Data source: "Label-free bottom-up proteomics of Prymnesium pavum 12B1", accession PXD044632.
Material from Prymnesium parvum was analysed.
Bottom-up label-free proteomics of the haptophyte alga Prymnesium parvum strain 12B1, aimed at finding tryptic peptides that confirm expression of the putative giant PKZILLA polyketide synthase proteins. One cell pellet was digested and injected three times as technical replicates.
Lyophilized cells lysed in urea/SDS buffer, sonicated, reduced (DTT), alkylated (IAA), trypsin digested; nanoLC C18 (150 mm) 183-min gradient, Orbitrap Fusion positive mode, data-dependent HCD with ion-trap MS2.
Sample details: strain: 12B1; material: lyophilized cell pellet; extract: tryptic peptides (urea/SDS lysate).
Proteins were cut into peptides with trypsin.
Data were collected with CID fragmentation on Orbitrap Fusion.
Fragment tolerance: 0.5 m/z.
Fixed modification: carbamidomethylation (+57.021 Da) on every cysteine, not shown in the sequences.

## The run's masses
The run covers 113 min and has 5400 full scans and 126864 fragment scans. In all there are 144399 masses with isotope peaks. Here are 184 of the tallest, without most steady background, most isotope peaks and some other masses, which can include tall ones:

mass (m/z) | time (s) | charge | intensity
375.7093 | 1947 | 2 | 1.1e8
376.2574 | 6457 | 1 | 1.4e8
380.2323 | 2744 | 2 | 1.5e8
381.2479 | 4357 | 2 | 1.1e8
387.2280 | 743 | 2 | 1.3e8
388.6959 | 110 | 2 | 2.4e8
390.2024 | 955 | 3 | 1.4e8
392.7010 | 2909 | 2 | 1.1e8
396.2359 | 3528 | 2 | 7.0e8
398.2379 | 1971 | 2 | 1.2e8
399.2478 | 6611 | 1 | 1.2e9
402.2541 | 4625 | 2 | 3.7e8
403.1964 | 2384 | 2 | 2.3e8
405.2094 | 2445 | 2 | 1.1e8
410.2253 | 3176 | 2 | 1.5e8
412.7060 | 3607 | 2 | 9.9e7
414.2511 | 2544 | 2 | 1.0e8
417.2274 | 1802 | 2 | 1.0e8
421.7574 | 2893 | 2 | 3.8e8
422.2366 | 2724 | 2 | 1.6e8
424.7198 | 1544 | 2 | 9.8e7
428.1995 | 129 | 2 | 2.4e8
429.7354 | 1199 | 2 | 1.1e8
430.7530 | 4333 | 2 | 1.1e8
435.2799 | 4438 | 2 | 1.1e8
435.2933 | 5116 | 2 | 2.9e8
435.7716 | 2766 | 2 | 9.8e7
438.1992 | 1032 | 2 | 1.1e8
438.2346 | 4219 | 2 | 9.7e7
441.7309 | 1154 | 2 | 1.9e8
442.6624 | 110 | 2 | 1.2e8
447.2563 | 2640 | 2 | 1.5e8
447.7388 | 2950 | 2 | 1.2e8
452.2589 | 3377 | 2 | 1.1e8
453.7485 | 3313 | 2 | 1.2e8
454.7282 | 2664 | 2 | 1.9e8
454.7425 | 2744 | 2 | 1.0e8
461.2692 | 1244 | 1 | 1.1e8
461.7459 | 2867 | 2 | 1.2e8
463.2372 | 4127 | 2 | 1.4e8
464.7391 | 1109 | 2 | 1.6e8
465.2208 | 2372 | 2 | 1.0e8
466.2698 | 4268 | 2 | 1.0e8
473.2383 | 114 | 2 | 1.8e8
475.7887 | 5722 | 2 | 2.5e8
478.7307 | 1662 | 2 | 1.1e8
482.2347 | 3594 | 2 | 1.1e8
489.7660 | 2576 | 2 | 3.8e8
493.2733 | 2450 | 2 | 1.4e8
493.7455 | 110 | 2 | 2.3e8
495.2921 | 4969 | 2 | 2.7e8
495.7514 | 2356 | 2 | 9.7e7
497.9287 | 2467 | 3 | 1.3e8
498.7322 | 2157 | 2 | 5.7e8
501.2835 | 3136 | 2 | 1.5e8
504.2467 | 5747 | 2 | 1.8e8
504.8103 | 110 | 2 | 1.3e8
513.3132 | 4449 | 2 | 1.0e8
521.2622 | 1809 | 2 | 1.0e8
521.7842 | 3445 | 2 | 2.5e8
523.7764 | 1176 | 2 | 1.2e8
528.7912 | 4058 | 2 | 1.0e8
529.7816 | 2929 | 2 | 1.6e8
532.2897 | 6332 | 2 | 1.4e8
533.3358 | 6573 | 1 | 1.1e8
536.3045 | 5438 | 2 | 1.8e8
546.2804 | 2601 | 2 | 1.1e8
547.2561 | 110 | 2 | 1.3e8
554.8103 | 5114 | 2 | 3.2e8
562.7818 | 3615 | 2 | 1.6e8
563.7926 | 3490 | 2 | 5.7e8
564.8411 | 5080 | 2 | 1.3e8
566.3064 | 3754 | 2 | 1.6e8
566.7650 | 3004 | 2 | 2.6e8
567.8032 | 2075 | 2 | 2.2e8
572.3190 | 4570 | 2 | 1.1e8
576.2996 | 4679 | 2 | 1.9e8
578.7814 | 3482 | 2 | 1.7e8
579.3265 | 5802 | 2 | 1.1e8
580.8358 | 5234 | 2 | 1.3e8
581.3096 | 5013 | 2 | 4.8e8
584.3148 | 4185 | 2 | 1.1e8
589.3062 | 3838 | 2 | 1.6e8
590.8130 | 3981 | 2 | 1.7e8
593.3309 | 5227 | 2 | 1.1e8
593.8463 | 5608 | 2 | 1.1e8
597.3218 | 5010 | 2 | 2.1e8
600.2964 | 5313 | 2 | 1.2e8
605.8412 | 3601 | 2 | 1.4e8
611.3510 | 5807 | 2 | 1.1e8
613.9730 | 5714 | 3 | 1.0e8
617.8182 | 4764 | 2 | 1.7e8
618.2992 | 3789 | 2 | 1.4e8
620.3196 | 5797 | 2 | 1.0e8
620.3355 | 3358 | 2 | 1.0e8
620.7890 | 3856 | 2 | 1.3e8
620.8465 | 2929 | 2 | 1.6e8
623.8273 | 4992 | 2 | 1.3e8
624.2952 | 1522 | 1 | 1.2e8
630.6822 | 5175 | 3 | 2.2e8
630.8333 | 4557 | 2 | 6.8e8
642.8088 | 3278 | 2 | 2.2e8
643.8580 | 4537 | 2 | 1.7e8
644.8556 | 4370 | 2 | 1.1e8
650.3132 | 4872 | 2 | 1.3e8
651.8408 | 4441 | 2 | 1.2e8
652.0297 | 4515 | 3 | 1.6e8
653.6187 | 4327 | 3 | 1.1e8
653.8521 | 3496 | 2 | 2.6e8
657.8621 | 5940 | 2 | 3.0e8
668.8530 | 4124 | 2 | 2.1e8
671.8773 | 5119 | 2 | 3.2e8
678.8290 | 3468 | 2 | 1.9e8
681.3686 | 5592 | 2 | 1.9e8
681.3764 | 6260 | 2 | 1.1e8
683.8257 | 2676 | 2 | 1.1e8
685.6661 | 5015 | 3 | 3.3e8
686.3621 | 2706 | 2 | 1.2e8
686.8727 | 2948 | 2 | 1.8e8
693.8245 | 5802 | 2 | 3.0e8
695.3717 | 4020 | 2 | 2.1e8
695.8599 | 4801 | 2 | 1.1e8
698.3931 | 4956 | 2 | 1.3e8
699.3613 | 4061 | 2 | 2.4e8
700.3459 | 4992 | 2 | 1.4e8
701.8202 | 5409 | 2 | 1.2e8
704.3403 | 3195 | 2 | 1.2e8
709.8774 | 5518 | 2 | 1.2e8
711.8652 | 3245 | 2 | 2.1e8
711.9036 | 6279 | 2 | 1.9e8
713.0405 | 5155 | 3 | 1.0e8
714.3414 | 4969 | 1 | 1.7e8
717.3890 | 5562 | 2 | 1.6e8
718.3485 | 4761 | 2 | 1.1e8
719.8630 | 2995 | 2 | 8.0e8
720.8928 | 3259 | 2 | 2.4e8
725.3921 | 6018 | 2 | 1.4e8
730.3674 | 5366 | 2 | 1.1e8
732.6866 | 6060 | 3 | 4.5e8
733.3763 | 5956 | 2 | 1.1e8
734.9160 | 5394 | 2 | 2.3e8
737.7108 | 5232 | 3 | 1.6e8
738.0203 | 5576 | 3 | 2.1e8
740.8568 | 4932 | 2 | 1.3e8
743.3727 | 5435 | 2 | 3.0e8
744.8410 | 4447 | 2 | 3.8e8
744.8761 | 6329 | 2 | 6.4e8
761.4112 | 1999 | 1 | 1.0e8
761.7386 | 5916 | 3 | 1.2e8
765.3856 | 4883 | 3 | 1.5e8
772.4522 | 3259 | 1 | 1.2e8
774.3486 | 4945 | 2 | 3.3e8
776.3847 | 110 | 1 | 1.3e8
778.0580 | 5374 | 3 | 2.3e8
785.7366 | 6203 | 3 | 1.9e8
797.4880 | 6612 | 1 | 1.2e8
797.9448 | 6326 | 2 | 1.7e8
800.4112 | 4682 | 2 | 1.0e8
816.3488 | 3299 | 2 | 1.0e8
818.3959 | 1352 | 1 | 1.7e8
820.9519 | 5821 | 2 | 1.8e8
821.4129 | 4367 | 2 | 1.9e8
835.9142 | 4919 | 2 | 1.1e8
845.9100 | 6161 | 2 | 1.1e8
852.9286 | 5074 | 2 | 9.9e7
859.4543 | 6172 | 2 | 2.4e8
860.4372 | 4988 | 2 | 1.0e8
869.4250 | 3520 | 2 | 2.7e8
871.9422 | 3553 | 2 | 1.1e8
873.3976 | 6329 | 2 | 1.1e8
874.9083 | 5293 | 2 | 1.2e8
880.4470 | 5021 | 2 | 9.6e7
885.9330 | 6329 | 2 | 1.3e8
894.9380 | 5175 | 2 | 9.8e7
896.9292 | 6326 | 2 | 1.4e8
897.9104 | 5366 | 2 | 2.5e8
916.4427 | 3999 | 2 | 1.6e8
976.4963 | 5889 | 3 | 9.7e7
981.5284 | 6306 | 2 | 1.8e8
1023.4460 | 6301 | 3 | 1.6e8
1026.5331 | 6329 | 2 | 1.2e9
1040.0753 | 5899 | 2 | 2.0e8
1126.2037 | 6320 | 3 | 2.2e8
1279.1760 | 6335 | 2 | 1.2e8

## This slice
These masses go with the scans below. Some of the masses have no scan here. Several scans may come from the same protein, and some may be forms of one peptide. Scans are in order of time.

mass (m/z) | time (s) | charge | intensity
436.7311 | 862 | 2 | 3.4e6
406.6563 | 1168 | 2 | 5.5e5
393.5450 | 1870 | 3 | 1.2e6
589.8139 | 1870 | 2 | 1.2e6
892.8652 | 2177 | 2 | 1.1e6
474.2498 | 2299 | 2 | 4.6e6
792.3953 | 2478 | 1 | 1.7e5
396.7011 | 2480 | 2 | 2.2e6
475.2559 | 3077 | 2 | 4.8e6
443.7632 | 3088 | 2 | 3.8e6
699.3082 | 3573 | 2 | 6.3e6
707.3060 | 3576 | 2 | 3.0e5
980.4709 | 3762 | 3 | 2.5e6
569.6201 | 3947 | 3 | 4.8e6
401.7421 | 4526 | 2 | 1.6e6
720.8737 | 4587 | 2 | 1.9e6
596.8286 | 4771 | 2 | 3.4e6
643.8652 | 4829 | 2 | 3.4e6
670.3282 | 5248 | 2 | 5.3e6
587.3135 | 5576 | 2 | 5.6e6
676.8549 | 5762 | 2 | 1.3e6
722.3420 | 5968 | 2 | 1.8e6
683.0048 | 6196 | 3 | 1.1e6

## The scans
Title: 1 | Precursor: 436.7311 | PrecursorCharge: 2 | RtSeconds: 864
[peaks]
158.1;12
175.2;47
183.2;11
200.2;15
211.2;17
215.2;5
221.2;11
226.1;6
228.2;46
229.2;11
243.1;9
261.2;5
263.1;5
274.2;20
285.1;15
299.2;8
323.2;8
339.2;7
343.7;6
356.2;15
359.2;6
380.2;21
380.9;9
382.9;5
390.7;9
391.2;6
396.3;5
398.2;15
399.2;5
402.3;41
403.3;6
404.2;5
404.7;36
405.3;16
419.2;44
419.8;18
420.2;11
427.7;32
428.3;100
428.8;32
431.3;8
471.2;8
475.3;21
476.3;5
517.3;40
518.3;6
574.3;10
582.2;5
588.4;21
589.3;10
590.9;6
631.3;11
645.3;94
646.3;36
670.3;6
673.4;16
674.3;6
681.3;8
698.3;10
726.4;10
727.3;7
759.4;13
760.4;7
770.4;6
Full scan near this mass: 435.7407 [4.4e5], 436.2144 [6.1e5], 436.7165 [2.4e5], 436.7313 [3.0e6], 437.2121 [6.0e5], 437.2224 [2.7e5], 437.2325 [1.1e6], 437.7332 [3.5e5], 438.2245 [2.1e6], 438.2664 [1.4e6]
Ions assigned: 175.2 is y_1; 274.2 is y_2; 402.3 is y_3; 517.3 is y_4; 645.3 is y_5; 323.2 is y_5^2; 759.4 is y_6; 380.2 is y_6^2; 228.2 is b_2; 356.2 is b_3; 471.2 is b_4; 698.3 is b_6; 158.1 is y_1-NH3; 211.2 is b_2-NH3; 339.2 is b_3-NH3; 681.3 is b_6-NH3; 200.2 is a_2; 670.3 is a_6; 427.7 is precursor-H2O^2; 403.3 is y_3 isotope; 518.3 is y_4 isotope; 646.3 is y_5 isotope; 760.4 is y_6 isotope
Assignment: LNQDQVR
Conf.: 99%
Runners-up: n/a
From: cGMP-dependent protein kinase (AB1Y20_012674, A0AB34ILH4)

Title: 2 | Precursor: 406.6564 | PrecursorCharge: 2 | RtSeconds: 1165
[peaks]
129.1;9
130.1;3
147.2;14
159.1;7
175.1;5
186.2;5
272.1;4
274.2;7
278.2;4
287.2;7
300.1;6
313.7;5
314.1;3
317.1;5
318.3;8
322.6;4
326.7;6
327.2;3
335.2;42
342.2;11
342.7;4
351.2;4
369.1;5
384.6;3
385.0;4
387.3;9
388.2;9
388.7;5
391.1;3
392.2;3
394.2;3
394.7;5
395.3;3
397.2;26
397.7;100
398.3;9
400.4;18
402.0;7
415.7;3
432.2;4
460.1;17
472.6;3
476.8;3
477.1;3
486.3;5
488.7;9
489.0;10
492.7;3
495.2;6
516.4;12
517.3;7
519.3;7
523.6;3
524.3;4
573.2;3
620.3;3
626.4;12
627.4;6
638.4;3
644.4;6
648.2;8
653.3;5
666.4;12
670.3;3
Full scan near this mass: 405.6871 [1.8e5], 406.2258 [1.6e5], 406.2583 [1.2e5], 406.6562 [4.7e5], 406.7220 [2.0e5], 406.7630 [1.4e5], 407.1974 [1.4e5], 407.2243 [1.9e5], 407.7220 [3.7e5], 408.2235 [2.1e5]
Ions assigned: 147.2 is y_1; 278.2 is y_2; 335.2 is y_3; 626.4 is y_5; 342.2 is y_6^2; 666.4 is b_6; 129.1 is y_1-H2O; 300.1 is b_3-H2O; 460.1 is b_4-H2O; 648.2 is b_6-H2O; 397.7 is precursor-H2O^2; 627.4 is y_5 isotope
Assignment: EGMCGMK
Conf.: 99%
Runners-up: n/a
From: Cytosol aminopeptidase domain-containing protein (AB1Y20_005256, A0AB34J5C9)

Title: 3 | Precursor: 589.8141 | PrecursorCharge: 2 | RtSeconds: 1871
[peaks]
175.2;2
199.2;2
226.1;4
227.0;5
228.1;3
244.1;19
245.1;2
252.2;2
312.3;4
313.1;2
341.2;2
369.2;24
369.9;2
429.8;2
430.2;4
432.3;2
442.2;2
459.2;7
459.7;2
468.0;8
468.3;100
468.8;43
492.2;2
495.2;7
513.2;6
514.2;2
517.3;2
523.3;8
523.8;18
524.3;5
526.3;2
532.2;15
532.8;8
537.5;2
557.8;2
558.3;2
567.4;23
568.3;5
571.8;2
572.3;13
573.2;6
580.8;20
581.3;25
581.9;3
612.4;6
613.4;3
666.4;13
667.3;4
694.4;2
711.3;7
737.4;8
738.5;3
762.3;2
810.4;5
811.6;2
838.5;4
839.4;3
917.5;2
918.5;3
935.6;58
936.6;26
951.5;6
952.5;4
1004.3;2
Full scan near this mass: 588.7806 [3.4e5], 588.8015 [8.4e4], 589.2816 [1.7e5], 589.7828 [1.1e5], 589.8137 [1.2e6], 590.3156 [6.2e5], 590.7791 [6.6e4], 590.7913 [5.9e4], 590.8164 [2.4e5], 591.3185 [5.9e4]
Ions assigned: 312.3 is y_2; 369.2 is y_3; 468.3 is y_4; 567.4 is y_5; 666.4 is y_6; 737.4 is y_7; 838.5 is y_8; 935.6 is y_9; 532.2 is y_10^2; 244.1 is b_2; 341.2 is b_3; 442.2 is b_4; 513.2 is b_5; 612.4 is b_6; 711.3 is b_7; 810.4 is b_8; 917.5 is y_9-H2O; 918.5 is y_9-NH3; 226.1 is b_2-H2O; 227.0 is b_2-NH3; 495.2 is b_5-H2O; 523.8 is y_10-H2O^2 or y_10-NH3^2; 580.8 is precursor-H2O^2; 514.2 is b_5 isotope; 568.3 is y_5 isotope; 613.4 is b_6 isotope; 667.3 is y_6 isotope; 738.5 is y_7 isotope; 839.4 is y_8 isotope; 936.6 is y_9 isotope
Assignment: DQPTAVVVGHR
Conf.: 99%
Runners-up: n/a
From: cGMP-dependent protein kinase (AB1Y20_012674, A0AB34ILH4)

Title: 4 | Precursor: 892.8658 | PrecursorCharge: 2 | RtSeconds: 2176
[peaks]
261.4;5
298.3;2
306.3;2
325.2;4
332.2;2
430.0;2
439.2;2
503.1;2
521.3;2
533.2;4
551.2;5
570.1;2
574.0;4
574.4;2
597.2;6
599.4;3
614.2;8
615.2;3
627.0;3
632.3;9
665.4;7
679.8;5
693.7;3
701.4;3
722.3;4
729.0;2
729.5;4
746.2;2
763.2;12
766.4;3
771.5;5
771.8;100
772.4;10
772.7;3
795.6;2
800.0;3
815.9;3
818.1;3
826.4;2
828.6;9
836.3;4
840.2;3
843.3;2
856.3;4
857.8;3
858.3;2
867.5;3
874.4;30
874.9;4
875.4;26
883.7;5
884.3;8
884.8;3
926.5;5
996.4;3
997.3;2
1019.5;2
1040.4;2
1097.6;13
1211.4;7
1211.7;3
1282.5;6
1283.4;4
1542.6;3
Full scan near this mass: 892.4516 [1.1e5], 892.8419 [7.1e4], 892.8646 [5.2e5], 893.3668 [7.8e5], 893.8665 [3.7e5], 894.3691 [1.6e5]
Ions assigned: 551.2 is y_4; 766.4 is y_6; 926.5 is y_7; 1040.4 is y_8; 1097.6 is y_9; 1211.4 is y_10; 1282.5 is y_11; 1542.6 is y_13; 771.8 is y_13^2; 836.3 is y_14^2; 503.1 is b_4; 574.4 is b_5; 1019.5 is b_9; 533.2 is y_4-H2O; 763.2 is y_13-H2O^2 or y_13-NH3^2; 1283.4 is y_11 isotope
Assignment: LEPYANGNCNTCSER
Conf.: 99%
Runners-up: n/a
From: DUF305 domain-containing protein (AB1Y20_011881, A0AB34IHS1)

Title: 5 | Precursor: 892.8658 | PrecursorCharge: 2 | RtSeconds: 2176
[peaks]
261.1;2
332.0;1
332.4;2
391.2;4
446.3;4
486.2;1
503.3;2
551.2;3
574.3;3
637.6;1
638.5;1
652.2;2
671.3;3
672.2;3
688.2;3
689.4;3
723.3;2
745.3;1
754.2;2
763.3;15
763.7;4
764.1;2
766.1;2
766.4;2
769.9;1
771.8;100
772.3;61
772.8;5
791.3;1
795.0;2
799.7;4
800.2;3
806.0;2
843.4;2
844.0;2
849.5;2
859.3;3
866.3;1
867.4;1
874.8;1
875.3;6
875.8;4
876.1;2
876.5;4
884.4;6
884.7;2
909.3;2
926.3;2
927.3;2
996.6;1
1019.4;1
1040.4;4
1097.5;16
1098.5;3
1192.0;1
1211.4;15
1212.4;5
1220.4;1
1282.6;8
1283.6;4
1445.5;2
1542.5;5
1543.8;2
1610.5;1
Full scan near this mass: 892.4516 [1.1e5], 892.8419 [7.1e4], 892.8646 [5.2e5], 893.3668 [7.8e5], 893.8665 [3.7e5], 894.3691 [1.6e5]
Same precursor as scan 4 and at about the same time. Shared peaks include that scan's y_4, y_7, y_8, y_9, y_10, y_11, y_13 and y_13^2.
Ions assigned: 391.2 is y_3; 551.2 is y_4; 652.2 is y_5; 926.3 is y_7; 1040.4 is y_8; 1097.5 is y_9; 1211.4 is y_10; 1282.6 is y_11; 723.3 is y_12^2; 1542.5 is y_13; 771.8 is y_13^2; 503.3 is b_4; 574.3 is b_5; 688.2 is b_6; 859.3 is b_8; 671.3 is b_6-NH3; 763.3 is y_13-H2O^2 or y_13-NH3^2; 1098.5 is y_9 isotope; 1212.4 is y_10 isotope; 1283.6 is y_11 isotope
Assignment: LEPYANGNCNTCSER
Conf.: 99%
Runners-up: n/a
From: DUF305 domain-containing protein (AB1Y20_011881, A0AB34IHS1)

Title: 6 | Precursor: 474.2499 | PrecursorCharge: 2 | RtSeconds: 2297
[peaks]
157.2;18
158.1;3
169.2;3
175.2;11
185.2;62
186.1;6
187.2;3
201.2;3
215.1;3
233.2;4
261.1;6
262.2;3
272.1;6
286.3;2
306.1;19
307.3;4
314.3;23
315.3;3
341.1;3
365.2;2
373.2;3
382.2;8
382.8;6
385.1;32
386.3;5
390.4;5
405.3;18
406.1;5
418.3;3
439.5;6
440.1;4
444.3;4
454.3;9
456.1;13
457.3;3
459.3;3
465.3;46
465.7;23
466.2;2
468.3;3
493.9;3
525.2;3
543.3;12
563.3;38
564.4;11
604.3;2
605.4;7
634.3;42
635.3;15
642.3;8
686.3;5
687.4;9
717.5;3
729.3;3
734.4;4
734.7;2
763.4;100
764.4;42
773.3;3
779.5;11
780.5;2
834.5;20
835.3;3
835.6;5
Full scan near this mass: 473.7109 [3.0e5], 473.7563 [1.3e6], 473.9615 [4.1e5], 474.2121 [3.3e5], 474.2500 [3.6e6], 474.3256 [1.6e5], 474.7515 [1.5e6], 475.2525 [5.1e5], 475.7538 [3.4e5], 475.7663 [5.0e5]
Ions assigned: 175.2 is y_1; 306.1 is y_2; 405.3 is y_3; 563.3 is y_5; 634.3 is y_6; 763.4 is y_7; 382.2 is y_7^2; 834.5 is y_8; 185.2 is b_2; 314.3 is b_3; 385.1 is b_4; 543.3 is b_6; 642.3 is b_7; 773.3 is b_8; 459.3 is y_4-NH3; 454.3 is b_5-H2O; 286.3 is a_3; 157.2 is a_2 or y_1-H2O; 465.3 is precursor-H2O^2; 386.3 is b_4 isotope; 406.1 is y_3 isotope; 564.4 is y_5 isotope; 635.3 is y_6 isotope; 764.4 is y_7 isotope
Assignment: IAEASAVMR
Conf.: 99%
Runners-up: n/a
From: cGMP-dependent protein kinase (AB1Y20_012674, A0AB34ILH4)

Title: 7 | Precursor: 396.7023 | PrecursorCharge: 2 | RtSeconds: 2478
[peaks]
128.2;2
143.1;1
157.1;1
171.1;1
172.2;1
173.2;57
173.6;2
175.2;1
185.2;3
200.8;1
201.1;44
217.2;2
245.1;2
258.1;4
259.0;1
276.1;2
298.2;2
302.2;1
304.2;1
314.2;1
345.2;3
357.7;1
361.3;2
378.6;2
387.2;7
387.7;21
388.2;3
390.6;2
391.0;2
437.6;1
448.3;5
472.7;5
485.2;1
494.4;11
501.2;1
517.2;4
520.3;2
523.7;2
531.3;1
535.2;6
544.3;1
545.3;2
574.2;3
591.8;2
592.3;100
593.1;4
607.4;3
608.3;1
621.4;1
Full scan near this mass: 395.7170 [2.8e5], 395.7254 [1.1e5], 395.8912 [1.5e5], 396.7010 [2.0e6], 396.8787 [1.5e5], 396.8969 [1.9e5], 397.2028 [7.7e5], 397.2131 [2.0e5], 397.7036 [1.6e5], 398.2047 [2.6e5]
Ions assigned: 448.3 is y_3; 535.2 is y_4; 592.3 is y_5; 201.1 is b_2; 258.1 is b_3; 345.2 is b_4; 517.2 is y_4-H2O; 574.2 is y_5-H2O; 173.2 is a_2; 387.7 is precursor-H2O^2; 593.1 is y_5 isotope
Assignment: SLGSSWR
Conf.: 99%
Runners-up: n/a
From: cGMP-dependent protein kinase (AB1Y20_012674, A0AB34ILH4)

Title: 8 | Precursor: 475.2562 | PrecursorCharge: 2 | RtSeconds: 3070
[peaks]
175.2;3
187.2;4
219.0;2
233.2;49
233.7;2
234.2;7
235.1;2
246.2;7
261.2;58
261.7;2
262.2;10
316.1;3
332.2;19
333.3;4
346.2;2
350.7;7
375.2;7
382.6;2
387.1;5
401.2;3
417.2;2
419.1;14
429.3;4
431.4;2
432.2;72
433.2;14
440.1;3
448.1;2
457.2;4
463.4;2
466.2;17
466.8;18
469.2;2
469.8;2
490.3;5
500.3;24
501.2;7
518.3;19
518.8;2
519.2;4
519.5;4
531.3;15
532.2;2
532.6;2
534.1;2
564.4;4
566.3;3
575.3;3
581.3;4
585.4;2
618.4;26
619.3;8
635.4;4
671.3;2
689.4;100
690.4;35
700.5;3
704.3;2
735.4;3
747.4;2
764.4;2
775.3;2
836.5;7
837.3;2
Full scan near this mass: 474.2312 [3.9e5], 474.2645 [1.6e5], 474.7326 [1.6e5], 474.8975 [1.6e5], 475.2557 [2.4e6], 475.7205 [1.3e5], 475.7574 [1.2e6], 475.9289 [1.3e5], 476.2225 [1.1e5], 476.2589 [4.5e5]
Ions assigned: 175.2 is y_1; 246.2 is y_2; 375.2 is y_3; 432.2 is y_4; 531.3 is y_5; 618.4 is y_6; 689.4 is y_7; 836.5 is y_8; 261.2 is b_2; 332.2 is b_3; 518.3 is b_5; 575.3 is b_6; 704.3 is b_7; 671.3 is y_7-H2O; 401.2 is b_4-H2O; 500.3 is b_5-H2O; 233.2 is a_2; 490.3 is a_5; 419.1 is b_4 or y_8^2; 466.2 is precursor-H2O^2; 433.2 is y_4 isotope; 501.2 is b_5-H2O isotope; 532.2 is y_5 isotope; 619.3 is y_6 isotope; 690.4 is y_7 isotope; 837.3 is y_8 isotope
Assignment: LFASVGEAR
Conf.: 99%
Runners-up: n/a
From: cGMP-dependent protein kinase (AB1Y20_012674, A0AB34ILH4)

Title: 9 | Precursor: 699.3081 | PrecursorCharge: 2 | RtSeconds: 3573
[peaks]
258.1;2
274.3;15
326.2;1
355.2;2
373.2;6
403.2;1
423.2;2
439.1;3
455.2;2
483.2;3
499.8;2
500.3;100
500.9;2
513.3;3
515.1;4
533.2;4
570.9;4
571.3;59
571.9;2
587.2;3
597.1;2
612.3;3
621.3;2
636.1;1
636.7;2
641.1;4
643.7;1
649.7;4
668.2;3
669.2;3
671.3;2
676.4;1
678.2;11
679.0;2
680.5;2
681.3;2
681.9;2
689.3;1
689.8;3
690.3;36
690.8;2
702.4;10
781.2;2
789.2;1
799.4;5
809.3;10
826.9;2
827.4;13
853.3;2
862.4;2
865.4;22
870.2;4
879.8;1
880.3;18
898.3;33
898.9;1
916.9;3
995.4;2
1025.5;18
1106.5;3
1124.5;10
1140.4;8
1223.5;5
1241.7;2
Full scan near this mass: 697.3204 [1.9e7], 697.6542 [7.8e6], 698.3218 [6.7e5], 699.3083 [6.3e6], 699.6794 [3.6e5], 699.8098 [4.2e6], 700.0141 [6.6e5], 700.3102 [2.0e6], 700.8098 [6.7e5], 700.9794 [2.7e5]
Ions assigned: 274.3 is y_2; 403.2 is y_3; 500.3 is y_4; 571.3 is y_5; 702.4 is y_6; 865.4 is y_7; 1025.5 is y_8; 513.3 is y_8^2; 1140.4 is y_9; 570.9 is y_9^2; 1241.7 is y_10; 621.3 is y_10^2; 649.7 is y_11^2; 373.2 is b_4; 533.2 is b_5; 827.4 is b_7; 898.3 is b_8; 995.4 is b_9; 1124.5 is b_10; 483.2 is y_4-NH3; 515.1 is b_5-H2O; 678.2 is b_6-H2O; 809.3 is b_7-H2O; 880.3 is b_8-H2O; 1106.5 is b_10-H2O; 668.2 is a_6; 799.4 is a_7; 690.3 is precursor-H2O^2
Assignment: VGTDCYMAPEVR
Conf.: 99%
Runners-up: n/a
From: cGMP-dependent protein kinase (AB1Y20_012674, A0AB34ILH4)

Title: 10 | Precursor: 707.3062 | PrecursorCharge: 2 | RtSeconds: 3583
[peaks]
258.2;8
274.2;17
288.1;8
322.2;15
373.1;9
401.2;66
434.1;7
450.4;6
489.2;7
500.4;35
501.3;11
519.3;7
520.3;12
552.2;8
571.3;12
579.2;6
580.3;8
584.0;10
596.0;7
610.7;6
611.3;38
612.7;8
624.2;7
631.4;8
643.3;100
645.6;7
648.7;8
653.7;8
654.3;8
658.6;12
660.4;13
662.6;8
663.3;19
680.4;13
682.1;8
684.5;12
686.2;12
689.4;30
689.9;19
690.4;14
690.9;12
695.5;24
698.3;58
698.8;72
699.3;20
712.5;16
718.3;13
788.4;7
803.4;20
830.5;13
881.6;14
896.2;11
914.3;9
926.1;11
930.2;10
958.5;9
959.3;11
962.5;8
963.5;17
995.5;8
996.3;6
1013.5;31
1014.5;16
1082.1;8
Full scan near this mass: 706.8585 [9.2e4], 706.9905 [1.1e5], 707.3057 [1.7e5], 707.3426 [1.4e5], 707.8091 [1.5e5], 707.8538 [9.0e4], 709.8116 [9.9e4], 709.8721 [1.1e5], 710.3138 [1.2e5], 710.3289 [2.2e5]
Relative to scan 9, this peptide measures about 16.00 Da heavier. The peaks in common include that scan's b_4, y_2, y_4 and y_5. Moved by the same mass: scan 9's b_8 to 914.3, y_6 to 718.3.
Ions assigned: 274.2 is y_2; 500.4 is y_4; 571.3 is y_5; 718.3 is y_6; 258.2 is b_3; 373.1 is b_4; 914.3 is b_8; 698.3 is precursor-H2O^2; 501.3 is y_4 isotope
Assignment: VGTDCYM(+15.99)APEVR
Conf.: 99%
Runners-up: n/a
From: cGMP-dependent protein kinase (AB1Y20_012674, A0AB34ILH4)

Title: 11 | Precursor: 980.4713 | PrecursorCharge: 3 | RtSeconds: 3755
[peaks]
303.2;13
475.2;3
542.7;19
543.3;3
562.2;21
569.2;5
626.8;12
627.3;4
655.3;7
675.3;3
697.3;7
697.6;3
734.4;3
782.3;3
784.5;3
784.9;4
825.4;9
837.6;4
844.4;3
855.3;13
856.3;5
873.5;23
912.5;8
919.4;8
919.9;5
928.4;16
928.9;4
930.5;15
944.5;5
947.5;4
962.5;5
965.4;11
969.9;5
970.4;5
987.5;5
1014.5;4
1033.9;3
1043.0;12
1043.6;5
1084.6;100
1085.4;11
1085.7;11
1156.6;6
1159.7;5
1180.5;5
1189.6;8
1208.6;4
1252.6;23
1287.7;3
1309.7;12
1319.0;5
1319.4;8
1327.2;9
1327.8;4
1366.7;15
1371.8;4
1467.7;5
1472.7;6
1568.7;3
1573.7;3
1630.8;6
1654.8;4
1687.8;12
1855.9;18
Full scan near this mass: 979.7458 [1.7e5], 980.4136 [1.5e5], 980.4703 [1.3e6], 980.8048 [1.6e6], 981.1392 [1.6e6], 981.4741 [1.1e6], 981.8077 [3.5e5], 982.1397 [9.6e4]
Ions assigned: 303.2 is y_2; 475.2 is y_4; 562.2 is y_5; 675.3 is y_6; 873.5 is y_8; 930.5 is y_9; 987.5 is y_10; 1084.6 is y_11; 542.7 is y_11^2; 1252.6 is y_13; 626.8 is y_13^2; 1309.7 is y_14; 655.3 is y_14^2; 1366.7 is y_15; 1467.7 is y_16; 734.4 is y_16^2; 1568.7 is y_17; 784.9 is y_17^2; 1014.5 is y_21^2; 1043.0 is y_22^2; 1156.6 is y_24^2; 1327.2 is y_27^2; 912.5 is b_9; 1208.6 is b_12; 1371.8 is b_13; 1472.7 is b_14; 1573.7 is b_15; 1630.8 is b_16; 1687.8 is b_17; 844.4 is b_17^2; 1855.9 is b_19; 928.4 is b_19^2; 1189.6 is b_25^2; 1319.4 is b_28^2; 969.9 is y_20-H2O^2; 965.4 is b_10-H2O; 919.4 is b_19-H2O^2; 855.3 is b_8 or y_8-H2O; 1085.4 is y_11 isotope
Assignment: ASKPEDQVGAPQYTTGGPAPGGPTLSGDQR
Conf.: 99%
Runners-up: n/a
From: cGMP-dependent protein kinase (AB1Y20_012674, A0AB34ILH4)

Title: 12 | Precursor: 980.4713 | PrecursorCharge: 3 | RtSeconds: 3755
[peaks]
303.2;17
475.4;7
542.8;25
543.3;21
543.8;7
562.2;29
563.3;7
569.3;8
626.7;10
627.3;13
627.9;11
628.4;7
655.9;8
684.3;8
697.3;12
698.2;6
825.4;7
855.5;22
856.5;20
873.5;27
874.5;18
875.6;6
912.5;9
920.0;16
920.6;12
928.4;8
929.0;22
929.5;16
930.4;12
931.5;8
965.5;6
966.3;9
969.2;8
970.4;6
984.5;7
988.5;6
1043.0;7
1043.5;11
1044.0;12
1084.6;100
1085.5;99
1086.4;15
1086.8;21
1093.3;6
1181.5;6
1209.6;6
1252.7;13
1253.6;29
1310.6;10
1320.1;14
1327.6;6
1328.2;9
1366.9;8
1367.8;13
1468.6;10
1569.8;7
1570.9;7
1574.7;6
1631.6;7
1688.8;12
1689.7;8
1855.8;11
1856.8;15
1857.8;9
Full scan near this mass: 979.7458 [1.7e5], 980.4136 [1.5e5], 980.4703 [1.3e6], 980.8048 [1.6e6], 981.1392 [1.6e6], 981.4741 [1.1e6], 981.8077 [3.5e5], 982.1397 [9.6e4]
Same precursor as scan 11 and at about the same time. Recurring here: that scan's y_5, y_8, y_11, y_11^2, y_13, y_13^2, y_15 and y_22^2.
Ions assigned: 303.2 is y_2; 475.4 is y_4; 562.2 is y_5; 873.5 is y_8; 1084.6 is y_11; 542.8 is y_11^2; 1252.7 is y_13; 627.3 is y_13^2; 1366.9 is y_15; 1043.0 is y_22^2; 855.5 is b_8; 912.5 is b_9; 1855.8 is b_19; 928.4 is b_19^2; 965.5 is b_10-H2O; 563.3 is y_5 isotope; 874.5 is y_8 isotope; 1856.8 is b_19 isotope
Assignment: ASKPEDQVGAPQYTTGGPAPGGPTLSGDQR
Conf.: 90%
Runners-up: n/a
From: cGMP-dependent protein kinase (AB1Y20_012674, A0AB34ILH4)

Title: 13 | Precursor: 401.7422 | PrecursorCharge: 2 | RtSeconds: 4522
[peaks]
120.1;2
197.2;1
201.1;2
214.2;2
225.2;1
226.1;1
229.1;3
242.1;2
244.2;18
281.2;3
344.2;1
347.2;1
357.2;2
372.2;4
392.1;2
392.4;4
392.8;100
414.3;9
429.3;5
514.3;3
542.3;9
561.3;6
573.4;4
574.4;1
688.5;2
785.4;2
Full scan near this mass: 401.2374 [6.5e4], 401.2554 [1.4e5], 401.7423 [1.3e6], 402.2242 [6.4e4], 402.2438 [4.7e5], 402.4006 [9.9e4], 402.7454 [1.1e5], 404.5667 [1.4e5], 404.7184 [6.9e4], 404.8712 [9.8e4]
Ions assigned: 244.2 is y_2; 357.2 is y_3; 414.3 is y_4; 561.3 is y_5; 281.2 is y_5^2; 242.1 is b_2; 225.2 is b_2-NH3; 372.2 is b_3-NH3; 429.3 is b_4-NH3; 542.3 is b_5-NH3; 214.2 is a_2; 392.8 is precursor-H2O^2; 120.1 is immonium F
Assignment: QLFGLPK
Conf.: 99%
Runners-up: n/a
From: cGMP-dependent protein kinase (AB1Y20_012674, A0AB34ILH4)

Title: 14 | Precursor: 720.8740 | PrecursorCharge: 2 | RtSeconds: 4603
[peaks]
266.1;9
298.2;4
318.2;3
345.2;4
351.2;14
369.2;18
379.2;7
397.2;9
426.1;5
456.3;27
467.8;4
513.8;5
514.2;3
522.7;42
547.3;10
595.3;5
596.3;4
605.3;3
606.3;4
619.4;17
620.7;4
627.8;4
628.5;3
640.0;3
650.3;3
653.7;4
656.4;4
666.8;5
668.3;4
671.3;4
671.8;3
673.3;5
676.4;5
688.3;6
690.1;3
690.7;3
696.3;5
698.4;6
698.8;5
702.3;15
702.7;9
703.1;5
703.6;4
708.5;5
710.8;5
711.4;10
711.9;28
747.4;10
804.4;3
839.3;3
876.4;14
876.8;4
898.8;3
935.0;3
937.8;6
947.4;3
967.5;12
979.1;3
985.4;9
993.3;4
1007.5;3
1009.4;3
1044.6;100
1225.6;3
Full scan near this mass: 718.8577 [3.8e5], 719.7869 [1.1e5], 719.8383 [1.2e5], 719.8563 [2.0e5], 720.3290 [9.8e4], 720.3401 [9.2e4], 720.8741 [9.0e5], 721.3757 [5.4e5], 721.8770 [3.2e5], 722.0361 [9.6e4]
Ions assigned: 456.3 is y_4; 619.4 is y_5; 747.4 is y_6; 876.4 is y_7; 947.4 is y_8; 1044.6 is y_9; 522.7 is y_9^2; 656.4 is y_12^2; 397.2 is b_4; 985.4 is b_9; 266.1 is b_3-H2O; 379.2 is b_4-H2O; 547.3 is b_6-H2O; 676.4 is b_7-H2O; 804.4 is b_8-H2O; 967.5 is b_9-H2O; 369.2 is a_4; 711.9 is precursor-H2O^2
Assignment: EGPLPAEQYPALR
Conf.: 99%
Runners-up: n/a
From: Cytosol aminopeptidase domain-containing protein (AB1Y20_005256, A0AB34J5C9)

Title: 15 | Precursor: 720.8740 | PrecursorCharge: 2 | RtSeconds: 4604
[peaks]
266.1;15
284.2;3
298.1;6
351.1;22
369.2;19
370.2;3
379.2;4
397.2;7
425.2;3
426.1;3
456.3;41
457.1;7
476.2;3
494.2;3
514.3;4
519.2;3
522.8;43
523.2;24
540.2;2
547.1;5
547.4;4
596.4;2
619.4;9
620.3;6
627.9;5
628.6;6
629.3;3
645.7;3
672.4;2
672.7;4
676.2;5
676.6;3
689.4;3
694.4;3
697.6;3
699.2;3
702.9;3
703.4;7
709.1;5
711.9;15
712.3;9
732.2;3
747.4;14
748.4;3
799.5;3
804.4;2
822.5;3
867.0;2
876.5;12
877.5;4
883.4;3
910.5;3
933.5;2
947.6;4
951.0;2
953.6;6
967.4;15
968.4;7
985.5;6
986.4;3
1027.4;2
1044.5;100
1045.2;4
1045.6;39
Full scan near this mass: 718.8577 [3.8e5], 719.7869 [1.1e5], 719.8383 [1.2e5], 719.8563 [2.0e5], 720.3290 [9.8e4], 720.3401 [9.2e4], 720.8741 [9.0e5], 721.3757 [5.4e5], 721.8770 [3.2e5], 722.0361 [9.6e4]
Same precursor as scan 14 and at about the same time. The peaks in common include that scan's b_4, b_9, y_4, y_5, y_6, y_7, y_9 and y_9^2.
Ions assigned: 456.3 is y_4; 619.4 is y_5; 747.4 is y_6; 876.5 is y_7; 1044.5 is y_9; 522.8 is y_9^2; 284.2 is b_3; 397.2 is b_4; 494.2 is b_5; 694.4 is b_7; 822.5 is b_8; 985.5 is b_9; 1027.4 is y_9-NH3; 266.1 is b_3-H2O; 379.2 is b_4-H2O; 476.2 is b_5-H2O; 676.2 is b_7-H2O; 804.4 is b_8-H2O; 967.4 is b_9-H2O; 369.2 is a_4; 711.9 is precursor-H2O^2; 748.4 is y_6 isotope; 877.5 is y_7 isotope; 986.4 is b_9 isotope
Assignment: EGPLPAEQYPALR
Conf.: 99%
Runners-up: n/a
From: Cytosol aminopeptidase domain-containing protein (AB1Y20_005256, A0AB34J5C9)

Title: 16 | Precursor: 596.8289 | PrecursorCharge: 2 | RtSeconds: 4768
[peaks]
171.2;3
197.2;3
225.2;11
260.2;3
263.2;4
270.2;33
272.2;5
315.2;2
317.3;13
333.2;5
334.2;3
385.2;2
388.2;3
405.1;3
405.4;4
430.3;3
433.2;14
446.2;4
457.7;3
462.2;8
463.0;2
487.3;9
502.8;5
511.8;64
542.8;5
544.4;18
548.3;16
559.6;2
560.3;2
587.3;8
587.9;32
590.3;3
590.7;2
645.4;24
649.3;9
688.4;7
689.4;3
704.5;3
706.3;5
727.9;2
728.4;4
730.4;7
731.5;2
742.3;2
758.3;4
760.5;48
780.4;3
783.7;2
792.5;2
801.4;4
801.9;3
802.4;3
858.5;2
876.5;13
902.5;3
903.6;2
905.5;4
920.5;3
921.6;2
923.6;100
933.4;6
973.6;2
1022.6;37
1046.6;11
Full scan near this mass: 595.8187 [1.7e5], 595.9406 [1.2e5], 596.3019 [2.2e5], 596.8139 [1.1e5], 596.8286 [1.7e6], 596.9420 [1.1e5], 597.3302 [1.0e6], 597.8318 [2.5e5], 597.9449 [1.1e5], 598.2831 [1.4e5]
Ions assigned: 260.2 is y_2; 317.3 is y_3; 430.3 is y_4; 487.3 is y_5; 544.4 is y_6; 645.4 is y_7; 760.5 is y_8; 923.6 is y_9; 1022.6 is y_10; 511.8 is y_10^2; 171.2 is b_2; 270.2 is b_3; 433.2 is b_4; 548.3 is b_5; 649.3 is b_6; 706.3 is b_7; 876.5 is b_9; 933.4 is b_10; 1046.6 is b_11; 742.3 is y_8-H2O; 688.4 is b_7-H2O; 858.5 is b_9-H2O; 587.9 is precursor-H2O^2; 689.4 is b_7-H2O isotope
Assignment: GIVYDTGGLGLK
Conf.: 99%
Runners-up: n/a
From: Cytosol aminopeptidase domain-containing protein (AB1Y20_005256, A0AB34J5C9)

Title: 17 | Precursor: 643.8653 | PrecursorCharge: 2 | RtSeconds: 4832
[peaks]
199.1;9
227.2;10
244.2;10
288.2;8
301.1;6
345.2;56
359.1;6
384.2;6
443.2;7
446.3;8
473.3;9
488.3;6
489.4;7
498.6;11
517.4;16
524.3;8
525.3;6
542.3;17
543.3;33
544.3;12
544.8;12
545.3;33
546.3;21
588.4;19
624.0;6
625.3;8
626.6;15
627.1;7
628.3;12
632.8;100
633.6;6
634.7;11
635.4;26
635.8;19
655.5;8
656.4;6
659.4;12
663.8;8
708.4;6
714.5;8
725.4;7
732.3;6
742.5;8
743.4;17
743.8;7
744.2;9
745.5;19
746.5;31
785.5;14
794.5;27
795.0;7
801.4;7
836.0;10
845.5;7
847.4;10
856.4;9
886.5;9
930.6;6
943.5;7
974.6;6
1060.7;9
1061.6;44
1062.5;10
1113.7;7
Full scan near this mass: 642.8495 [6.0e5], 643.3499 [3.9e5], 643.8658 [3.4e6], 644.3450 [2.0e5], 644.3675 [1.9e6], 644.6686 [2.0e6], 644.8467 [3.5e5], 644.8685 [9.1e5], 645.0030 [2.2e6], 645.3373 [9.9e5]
Ions assigned: 288.2 is y_2; 359.1 is y_3; 488.3 is y_4; 545.3 is y_5; 745.5 is y_7; 227.2 is b_2; 443.2 is b_4; 542.3 is b_5; 655.5 is b_6; 742.5 is b_7; 524.3 is b_5-H2O; 725.4 is b_7-NH3; 199.1 is a_2; 714.5 is a_7; 634.7 is precursor-H2O^2
Assignment: IISEVISGEALR
Conf.: 99%
Runners-up: n/a
From: Cytosol aminopeptidase domain-containing protein (AB1Y20_005256, A0AB34J5C9)

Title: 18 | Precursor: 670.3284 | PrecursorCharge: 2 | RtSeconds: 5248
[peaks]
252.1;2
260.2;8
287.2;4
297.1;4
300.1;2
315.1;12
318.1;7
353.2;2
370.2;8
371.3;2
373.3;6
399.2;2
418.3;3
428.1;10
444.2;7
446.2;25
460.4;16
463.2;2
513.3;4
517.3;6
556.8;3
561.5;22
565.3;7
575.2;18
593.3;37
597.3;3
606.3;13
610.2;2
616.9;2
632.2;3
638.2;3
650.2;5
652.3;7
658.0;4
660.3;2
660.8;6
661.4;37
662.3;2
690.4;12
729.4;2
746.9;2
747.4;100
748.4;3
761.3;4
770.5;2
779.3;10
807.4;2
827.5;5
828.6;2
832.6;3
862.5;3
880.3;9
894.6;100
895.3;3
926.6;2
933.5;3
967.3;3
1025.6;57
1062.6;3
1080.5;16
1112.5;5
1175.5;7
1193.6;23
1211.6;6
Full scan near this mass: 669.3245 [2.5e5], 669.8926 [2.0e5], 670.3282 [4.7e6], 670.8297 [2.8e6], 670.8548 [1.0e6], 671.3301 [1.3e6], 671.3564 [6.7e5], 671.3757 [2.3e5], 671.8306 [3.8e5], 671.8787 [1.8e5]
Ions assigned: 260.2 is y_2; 373.3 is y_3; 460.4 is y_4; 561.5 is y_5; 690.4 is y_6; 747.4 is y_7; 894.6 is y_8; 1025.6 is y_9; 513.3 is y_9^2; 1211.6 is y_11; 606.3 is y_11^2; 315.1 is b_4; 446.2 is b_5; 593.3 is b_6; 650.2 is b_7; 779.3 is b_8; 880.3 is b_9; 967.3 is b_10; 1080.5 is b_11; 1193.6 is b_12; 729.4 is y_7-H2O; 297.1 is b_4-H2O; 428.1 is b_5-H2O; 575.2 is b_6-H2O; 632.2 is b_7-H2O; 761.3 is b_8-H2O; 1175.5 is b_12-H2O; 287.2 is a_4; 418.3 is a_5; 565.3 is a_6; 661.4 is precursor-H2O^2; 748.4 is y_7 isotope
Assignment: GAGEMFGETSLLK
Conf.: 99%
Runners-up: n/a
From: cGMP-dependent protein kinase (AB1Y20_012674, A0AB34ILH4)

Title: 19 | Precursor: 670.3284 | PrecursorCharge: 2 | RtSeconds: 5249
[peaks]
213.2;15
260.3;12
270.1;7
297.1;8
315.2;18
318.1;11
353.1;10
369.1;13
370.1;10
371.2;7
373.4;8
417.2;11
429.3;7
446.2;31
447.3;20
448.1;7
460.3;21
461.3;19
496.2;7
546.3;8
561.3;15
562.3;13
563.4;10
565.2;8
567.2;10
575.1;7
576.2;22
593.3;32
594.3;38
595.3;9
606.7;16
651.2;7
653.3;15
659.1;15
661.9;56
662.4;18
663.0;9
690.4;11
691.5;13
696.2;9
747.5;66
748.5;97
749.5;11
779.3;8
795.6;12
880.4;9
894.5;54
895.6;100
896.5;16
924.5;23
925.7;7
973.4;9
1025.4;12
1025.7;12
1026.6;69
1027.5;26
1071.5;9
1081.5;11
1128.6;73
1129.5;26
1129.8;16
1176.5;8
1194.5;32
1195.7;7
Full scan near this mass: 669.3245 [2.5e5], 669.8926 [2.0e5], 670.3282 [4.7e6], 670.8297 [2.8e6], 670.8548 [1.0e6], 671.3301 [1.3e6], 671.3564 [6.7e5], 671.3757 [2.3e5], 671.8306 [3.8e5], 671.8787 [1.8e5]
The same precursor as scan 18 and at about the same time. Recurring here: scan 18's b_9, y_2, y_3, y_4, y_5, y_6, y_7 and y_8.
Ions assigned: 260.3 is y_2; 373.4 is y_3; 460.3 is y_4; 561.3 is y_5; 690.4 is y_6; 747.5 is y_7; 894.5 is y_8; 315.2 is b_4; 446.2 is b_5; 593.3 is b_6; 779.3 is b_8; 880.4 is b_9; 297.1 is b_4-H2O; 575.1 is b_6-H2O; 1176.5 is b_12-NH3; 565.2 is a_6
Assignment: GAGEMFGETSLLK
Conf.: 99%
Runners-up: n/a
From: cGMP-dependent protein kinase (AB1Y20_012674, A0AB34ILH4)

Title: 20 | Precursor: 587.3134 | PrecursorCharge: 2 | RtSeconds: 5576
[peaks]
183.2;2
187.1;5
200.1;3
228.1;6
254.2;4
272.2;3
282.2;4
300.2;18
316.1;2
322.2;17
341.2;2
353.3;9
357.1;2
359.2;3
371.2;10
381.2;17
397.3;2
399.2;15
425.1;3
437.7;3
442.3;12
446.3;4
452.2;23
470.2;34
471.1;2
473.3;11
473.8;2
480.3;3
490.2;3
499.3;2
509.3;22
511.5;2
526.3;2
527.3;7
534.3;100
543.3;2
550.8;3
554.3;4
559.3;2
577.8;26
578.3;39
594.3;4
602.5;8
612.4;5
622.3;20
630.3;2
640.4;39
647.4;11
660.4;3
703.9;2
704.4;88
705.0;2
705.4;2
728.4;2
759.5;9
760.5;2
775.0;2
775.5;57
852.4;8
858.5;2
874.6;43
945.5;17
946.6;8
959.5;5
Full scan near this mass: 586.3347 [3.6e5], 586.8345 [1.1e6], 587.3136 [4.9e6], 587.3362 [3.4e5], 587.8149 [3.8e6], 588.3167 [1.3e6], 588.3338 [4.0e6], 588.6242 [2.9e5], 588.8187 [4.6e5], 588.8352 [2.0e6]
Ions assigned: 322.2 is y_2; 534.3 is y_4; 647.4 is y_5; 704.4 is y_6; 775.5 is y_7; 874.6 is y_8; 437.7 is y_8^2; 187.1 is b_2; 300.2 is b_3; 399.2 is b_4; 470.2 is b_5; 527.3 is b_6; 640.4 is b_7; 852.4 is b_9; 630.3 is y_5-NH3; 282.2 is b_3-H2O; 381.2 is b_4-H2O; 452.2 is b_5-H2O; 509.3 is b_6-H2O; 622.3 is b_7-H2O; 272.2 is a_3; 371.2 is a_4; 442.3 is a_5; 612.4 is a_7; 578.3 is precursor-H2O^2; 471.1 is b_5 isotope
Assignment: EGIVAGLPDFR
Conf.: 99%
Runners-up: n/a
From: cGMP-dependent protein kinase (AB1Y20_012674, A0AB34ILH4)

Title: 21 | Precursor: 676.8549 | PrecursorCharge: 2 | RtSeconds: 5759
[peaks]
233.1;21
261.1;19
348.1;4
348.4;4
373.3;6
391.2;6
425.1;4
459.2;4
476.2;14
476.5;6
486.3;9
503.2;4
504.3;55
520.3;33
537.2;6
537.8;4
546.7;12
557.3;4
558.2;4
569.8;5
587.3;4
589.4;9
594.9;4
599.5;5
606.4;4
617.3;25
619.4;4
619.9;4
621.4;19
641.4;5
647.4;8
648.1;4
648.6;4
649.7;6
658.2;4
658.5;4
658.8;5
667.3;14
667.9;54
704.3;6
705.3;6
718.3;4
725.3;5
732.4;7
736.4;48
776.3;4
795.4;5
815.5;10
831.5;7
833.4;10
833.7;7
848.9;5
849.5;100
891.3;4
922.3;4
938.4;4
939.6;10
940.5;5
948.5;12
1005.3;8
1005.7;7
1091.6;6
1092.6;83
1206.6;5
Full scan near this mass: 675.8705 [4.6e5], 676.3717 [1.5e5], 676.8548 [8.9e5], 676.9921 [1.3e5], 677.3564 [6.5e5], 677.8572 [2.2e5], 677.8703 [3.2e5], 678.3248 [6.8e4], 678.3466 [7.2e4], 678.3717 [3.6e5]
Ions assigned: 520.3 is y_4; 621.4 is y_5; 736.4 is y_6; 849.5 is y_7; 948.5 is y_8; 1005.3 is y_9; 1092.6 is y_10; 546.7 is y_10^2; 261.1 is b_2; 348.4 is b_3; 504.3 is b_5; 617.3 is b_6; 732.4 is b_7; 833.4 is b_8; 1206.6 is b_11; 718.3 is y_6-H2O; 831.5 is y_7-H2O; 486.3 is b_5-H2O; 599.5 is b_6-H2O; 815.5 is b_8-H2O; 233.1 is a_2; 476.2 is a_5; 589.4 is a_6; 667.9 is precursor-H2O^2
Assignment: FLSGVIDTPFEK
Conf.: 99%
Runners-up: n/a
From: DUF305 domain-containing protein (AB1Y20_011881, A0AB34IHS1)

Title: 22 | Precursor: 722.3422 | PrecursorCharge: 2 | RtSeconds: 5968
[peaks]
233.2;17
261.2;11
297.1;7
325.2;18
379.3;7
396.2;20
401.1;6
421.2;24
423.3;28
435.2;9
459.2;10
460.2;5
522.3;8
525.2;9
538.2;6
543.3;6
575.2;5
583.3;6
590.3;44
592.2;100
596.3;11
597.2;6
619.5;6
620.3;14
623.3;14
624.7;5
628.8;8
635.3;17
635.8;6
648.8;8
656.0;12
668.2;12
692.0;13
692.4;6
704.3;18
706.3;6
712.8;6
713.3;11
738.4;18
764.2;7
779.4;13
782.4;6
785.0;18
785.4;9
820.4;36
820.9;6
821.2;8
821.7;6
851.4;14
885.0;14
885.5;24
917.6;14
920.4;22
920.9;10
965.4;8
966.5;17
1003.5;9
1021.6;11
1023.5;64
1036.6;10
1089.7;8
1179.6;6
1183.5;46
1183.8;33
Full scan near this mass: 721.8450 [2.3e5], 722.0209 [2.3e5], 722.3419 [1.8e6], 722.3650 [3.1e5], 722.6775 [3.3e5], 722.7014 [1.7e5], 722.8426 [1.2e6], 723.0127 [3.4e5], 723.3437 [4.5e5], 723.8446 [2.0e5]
Ions assigned: 423.3 is y_3; 522.3 is y_4; 623.3 is y_5; 738.4 is y_6; 851.4 is y_7; 966.5 is y_8; 1023.5 is y_9; 1183.5 is y_10; 592.2 is y_10^2; 648.8 is y_11^2; 261.2 is b_2; 421.2 is b_3; 706.3 is b_6; 1021.6 is b_9; 583.3 is y_10-H2O^2; 575.2 is b_5-H2O; 1003.5 is b_9-H2O; 233.2 is a_2; 713.3 is precursor-H2O^2
Assignment: FLCGDLDTVFEK
Conf.: 99%
Runners-up: n/a
From: DUF305 domain-containing protein (AB1Y20_011881, A0AB34IHS1)

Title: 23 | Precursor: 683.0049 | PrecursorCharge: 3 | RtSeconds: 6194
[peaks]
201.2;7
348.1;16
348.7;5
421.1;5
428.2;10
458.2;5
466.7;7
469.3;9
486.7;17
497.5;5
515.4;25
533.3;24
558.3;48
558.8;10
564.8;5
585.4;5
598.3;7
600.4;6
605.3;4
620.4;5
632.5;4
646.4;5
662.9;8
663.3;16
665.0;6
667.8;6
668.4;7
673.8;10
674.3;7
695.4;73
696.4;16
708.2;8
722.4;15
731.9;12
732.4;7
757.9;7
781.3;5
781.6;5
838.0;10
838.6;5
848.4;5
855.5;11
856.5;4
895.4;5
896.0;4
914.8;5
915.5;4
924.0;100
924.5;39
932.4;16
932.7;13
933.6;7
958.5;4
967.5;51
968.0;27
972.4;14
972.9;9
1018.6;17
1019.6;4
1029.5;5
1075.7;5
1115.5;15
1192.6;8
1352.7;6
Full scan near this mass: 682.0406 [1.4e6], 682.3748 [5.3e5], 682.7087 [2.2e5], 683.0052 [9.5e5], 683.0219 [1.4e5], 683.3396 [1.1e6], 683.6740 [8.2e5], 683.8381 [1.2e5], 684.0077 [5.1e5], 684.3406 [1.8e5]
Ions assigned: 469.3 is y_3; 598.3 is y_4; 695.4 is y_5; 348.1 is y_5^2; 855.5 is y_6; 428.2 is y_6^2; 1018.6 is y_7; 1115.5 is y_8; 558.3 is y_8^2; 663.3 is y_10^2; 731.9 is y_11^2; 838.0 is y_13^2; 895.4 is y_14^2; 924.0 is y_15^2; 967.5 is y_16^2; 201.2 is b_2; 585.4 is b_6; 722.4 is b_7; 466.7 is b_9^2; 1029.5 is b_10; 515.4 is b_10^2; 1192.6 is b_11; 1352.7 is b_12; 958.5 is y_16-H2O^2; 667.8 is b_12-H2O^2; 696.4 is y_5 isotope; 856.5 is y_6 isotope; 1019.6 is y_7 isotope
Assignment: LSGDLVHPLPYCPEFFR
Conf.: 99%
Runners-up: n/a
From: Cytosol aminopeptidase domain-containing protein (AB1Y20_005256, A0AB34J5C9)

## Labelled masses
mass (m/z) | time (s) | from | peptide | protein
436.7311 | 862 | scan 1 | LNQDQVR | cGMP-dependent protein kinase (A0AB34ILH4)
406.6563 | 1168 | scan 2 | EGMCGMK | Cytosol aminopeptidase domain-containing protein (A0AB34J5C9)
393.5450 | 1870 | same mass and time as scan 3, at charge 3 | DQPTAVVVGHR | cGMP-dependent protein kinase (A0AB34ILH4)
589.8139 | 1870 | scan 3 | DQPTAVVVGHR | cGMP-dependent protein kinase (A0AB34ILH4)
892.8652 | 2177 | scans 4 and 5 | LEPYANGNCNTCSER | DUF305 domain-containing protein (A0AB34IHS1)
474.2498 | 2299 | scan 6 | IAEASAVMR | cGMP-dependent protein kinase (A0AB34ILH4)
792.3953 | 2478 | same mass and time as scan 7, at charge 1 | SLGSSWR | cGMP-dependent protein kinase (A0AB34ILH4)
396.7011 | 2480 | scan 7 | SLGSSWR | cGMP-dependent protein kinase (A0AB34ILH4)
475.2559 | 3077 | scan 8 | LFASVGEAR | cGMP-dependent protein kinase (A0AB34ILH4)
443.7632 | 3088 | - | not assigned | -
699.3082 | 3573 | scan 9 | VGTDCYMAPEVR | cGMP-dependent protein kinase (A0AB34ILH4)
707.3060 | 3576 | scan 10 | VGTDCYM(+15.99)APEVR | cGMP-dependent protein kinase (A0AB34ILH4)
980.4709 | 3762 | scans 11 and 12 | ASKPEDQVGAPQYTTGGPAPGGPTLSGDQR | cGMP-dependent protein kinase (A0AB34ILH4)
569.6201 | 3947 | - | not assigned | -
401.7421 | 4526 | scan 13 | QLFGLPK | cGMP-dependent protein kinase (A0AB34ILH4)
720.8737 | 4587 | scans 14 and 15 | EGPLPAEQYPALR | Cytosol aminopeptidase domain-containing protein (A0AB34J5C9)
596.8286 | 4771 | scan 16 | GIVYDTGGLGLK | Cytosol aminopeptidase domain-containing protein (A0AB34J5C9)
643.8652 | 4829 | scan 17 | IISEVISGEALR | Cytosol aminopeptidase domain-containing protein (A0AB34J5C9)
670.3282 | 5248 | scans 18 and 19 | GAGEMFGETSLLK | cGMP-dependent protein kinase (A0AB34ILH4)
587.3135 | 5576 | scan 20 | EGIVAGLPDFR | cGMP-dependent protein kinase (A0AB34ILH4)
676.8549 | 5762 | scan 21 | FLSGVIDTPFEK | DUF305 domain-containing protein (A0AB34IHS1)
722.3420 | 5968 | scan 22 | FLCGDLDTVFEK | DUF305 domain-containing protein (A0AB34IHS1)
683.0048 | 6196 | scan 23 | LSGDLVHPLPYCPEFFR | Cytosol aminopeptidase domain-containing protein (A0AB34J5C9)

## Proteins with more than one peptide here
- Scans 1, 3, 6, 7, 8, 9, 10, 11, 12, 13, 18, 19 and 20: 10 peptides of cGMP-dependent protein kinase (AB1Y20_012674, A0AB34ILH4). These scans cover residues 69-98, 116-124, 227-235, 266-272, 475-498, 718-728, 766-772, 825-831 and 889-900 of its 1065 residues.
- Scans 2, 14, 15, 16, 17 and 23: 5 peptides of Cytosol aminopeptidase domain-containing protein (AB1Y20_005256, A0AB34J5C9). These scans cover residues 217-229, 272-283, 323-334, 337-343 and 474-490 of its 565 residues.
- Scans 4, 5, 21 and 22: 3 peptides of DUF305 domain-containing protein (AB1Y20_011881, A0AB34IHS1). These scans cover residues 224-235 and 584-610 of its 1080 residues.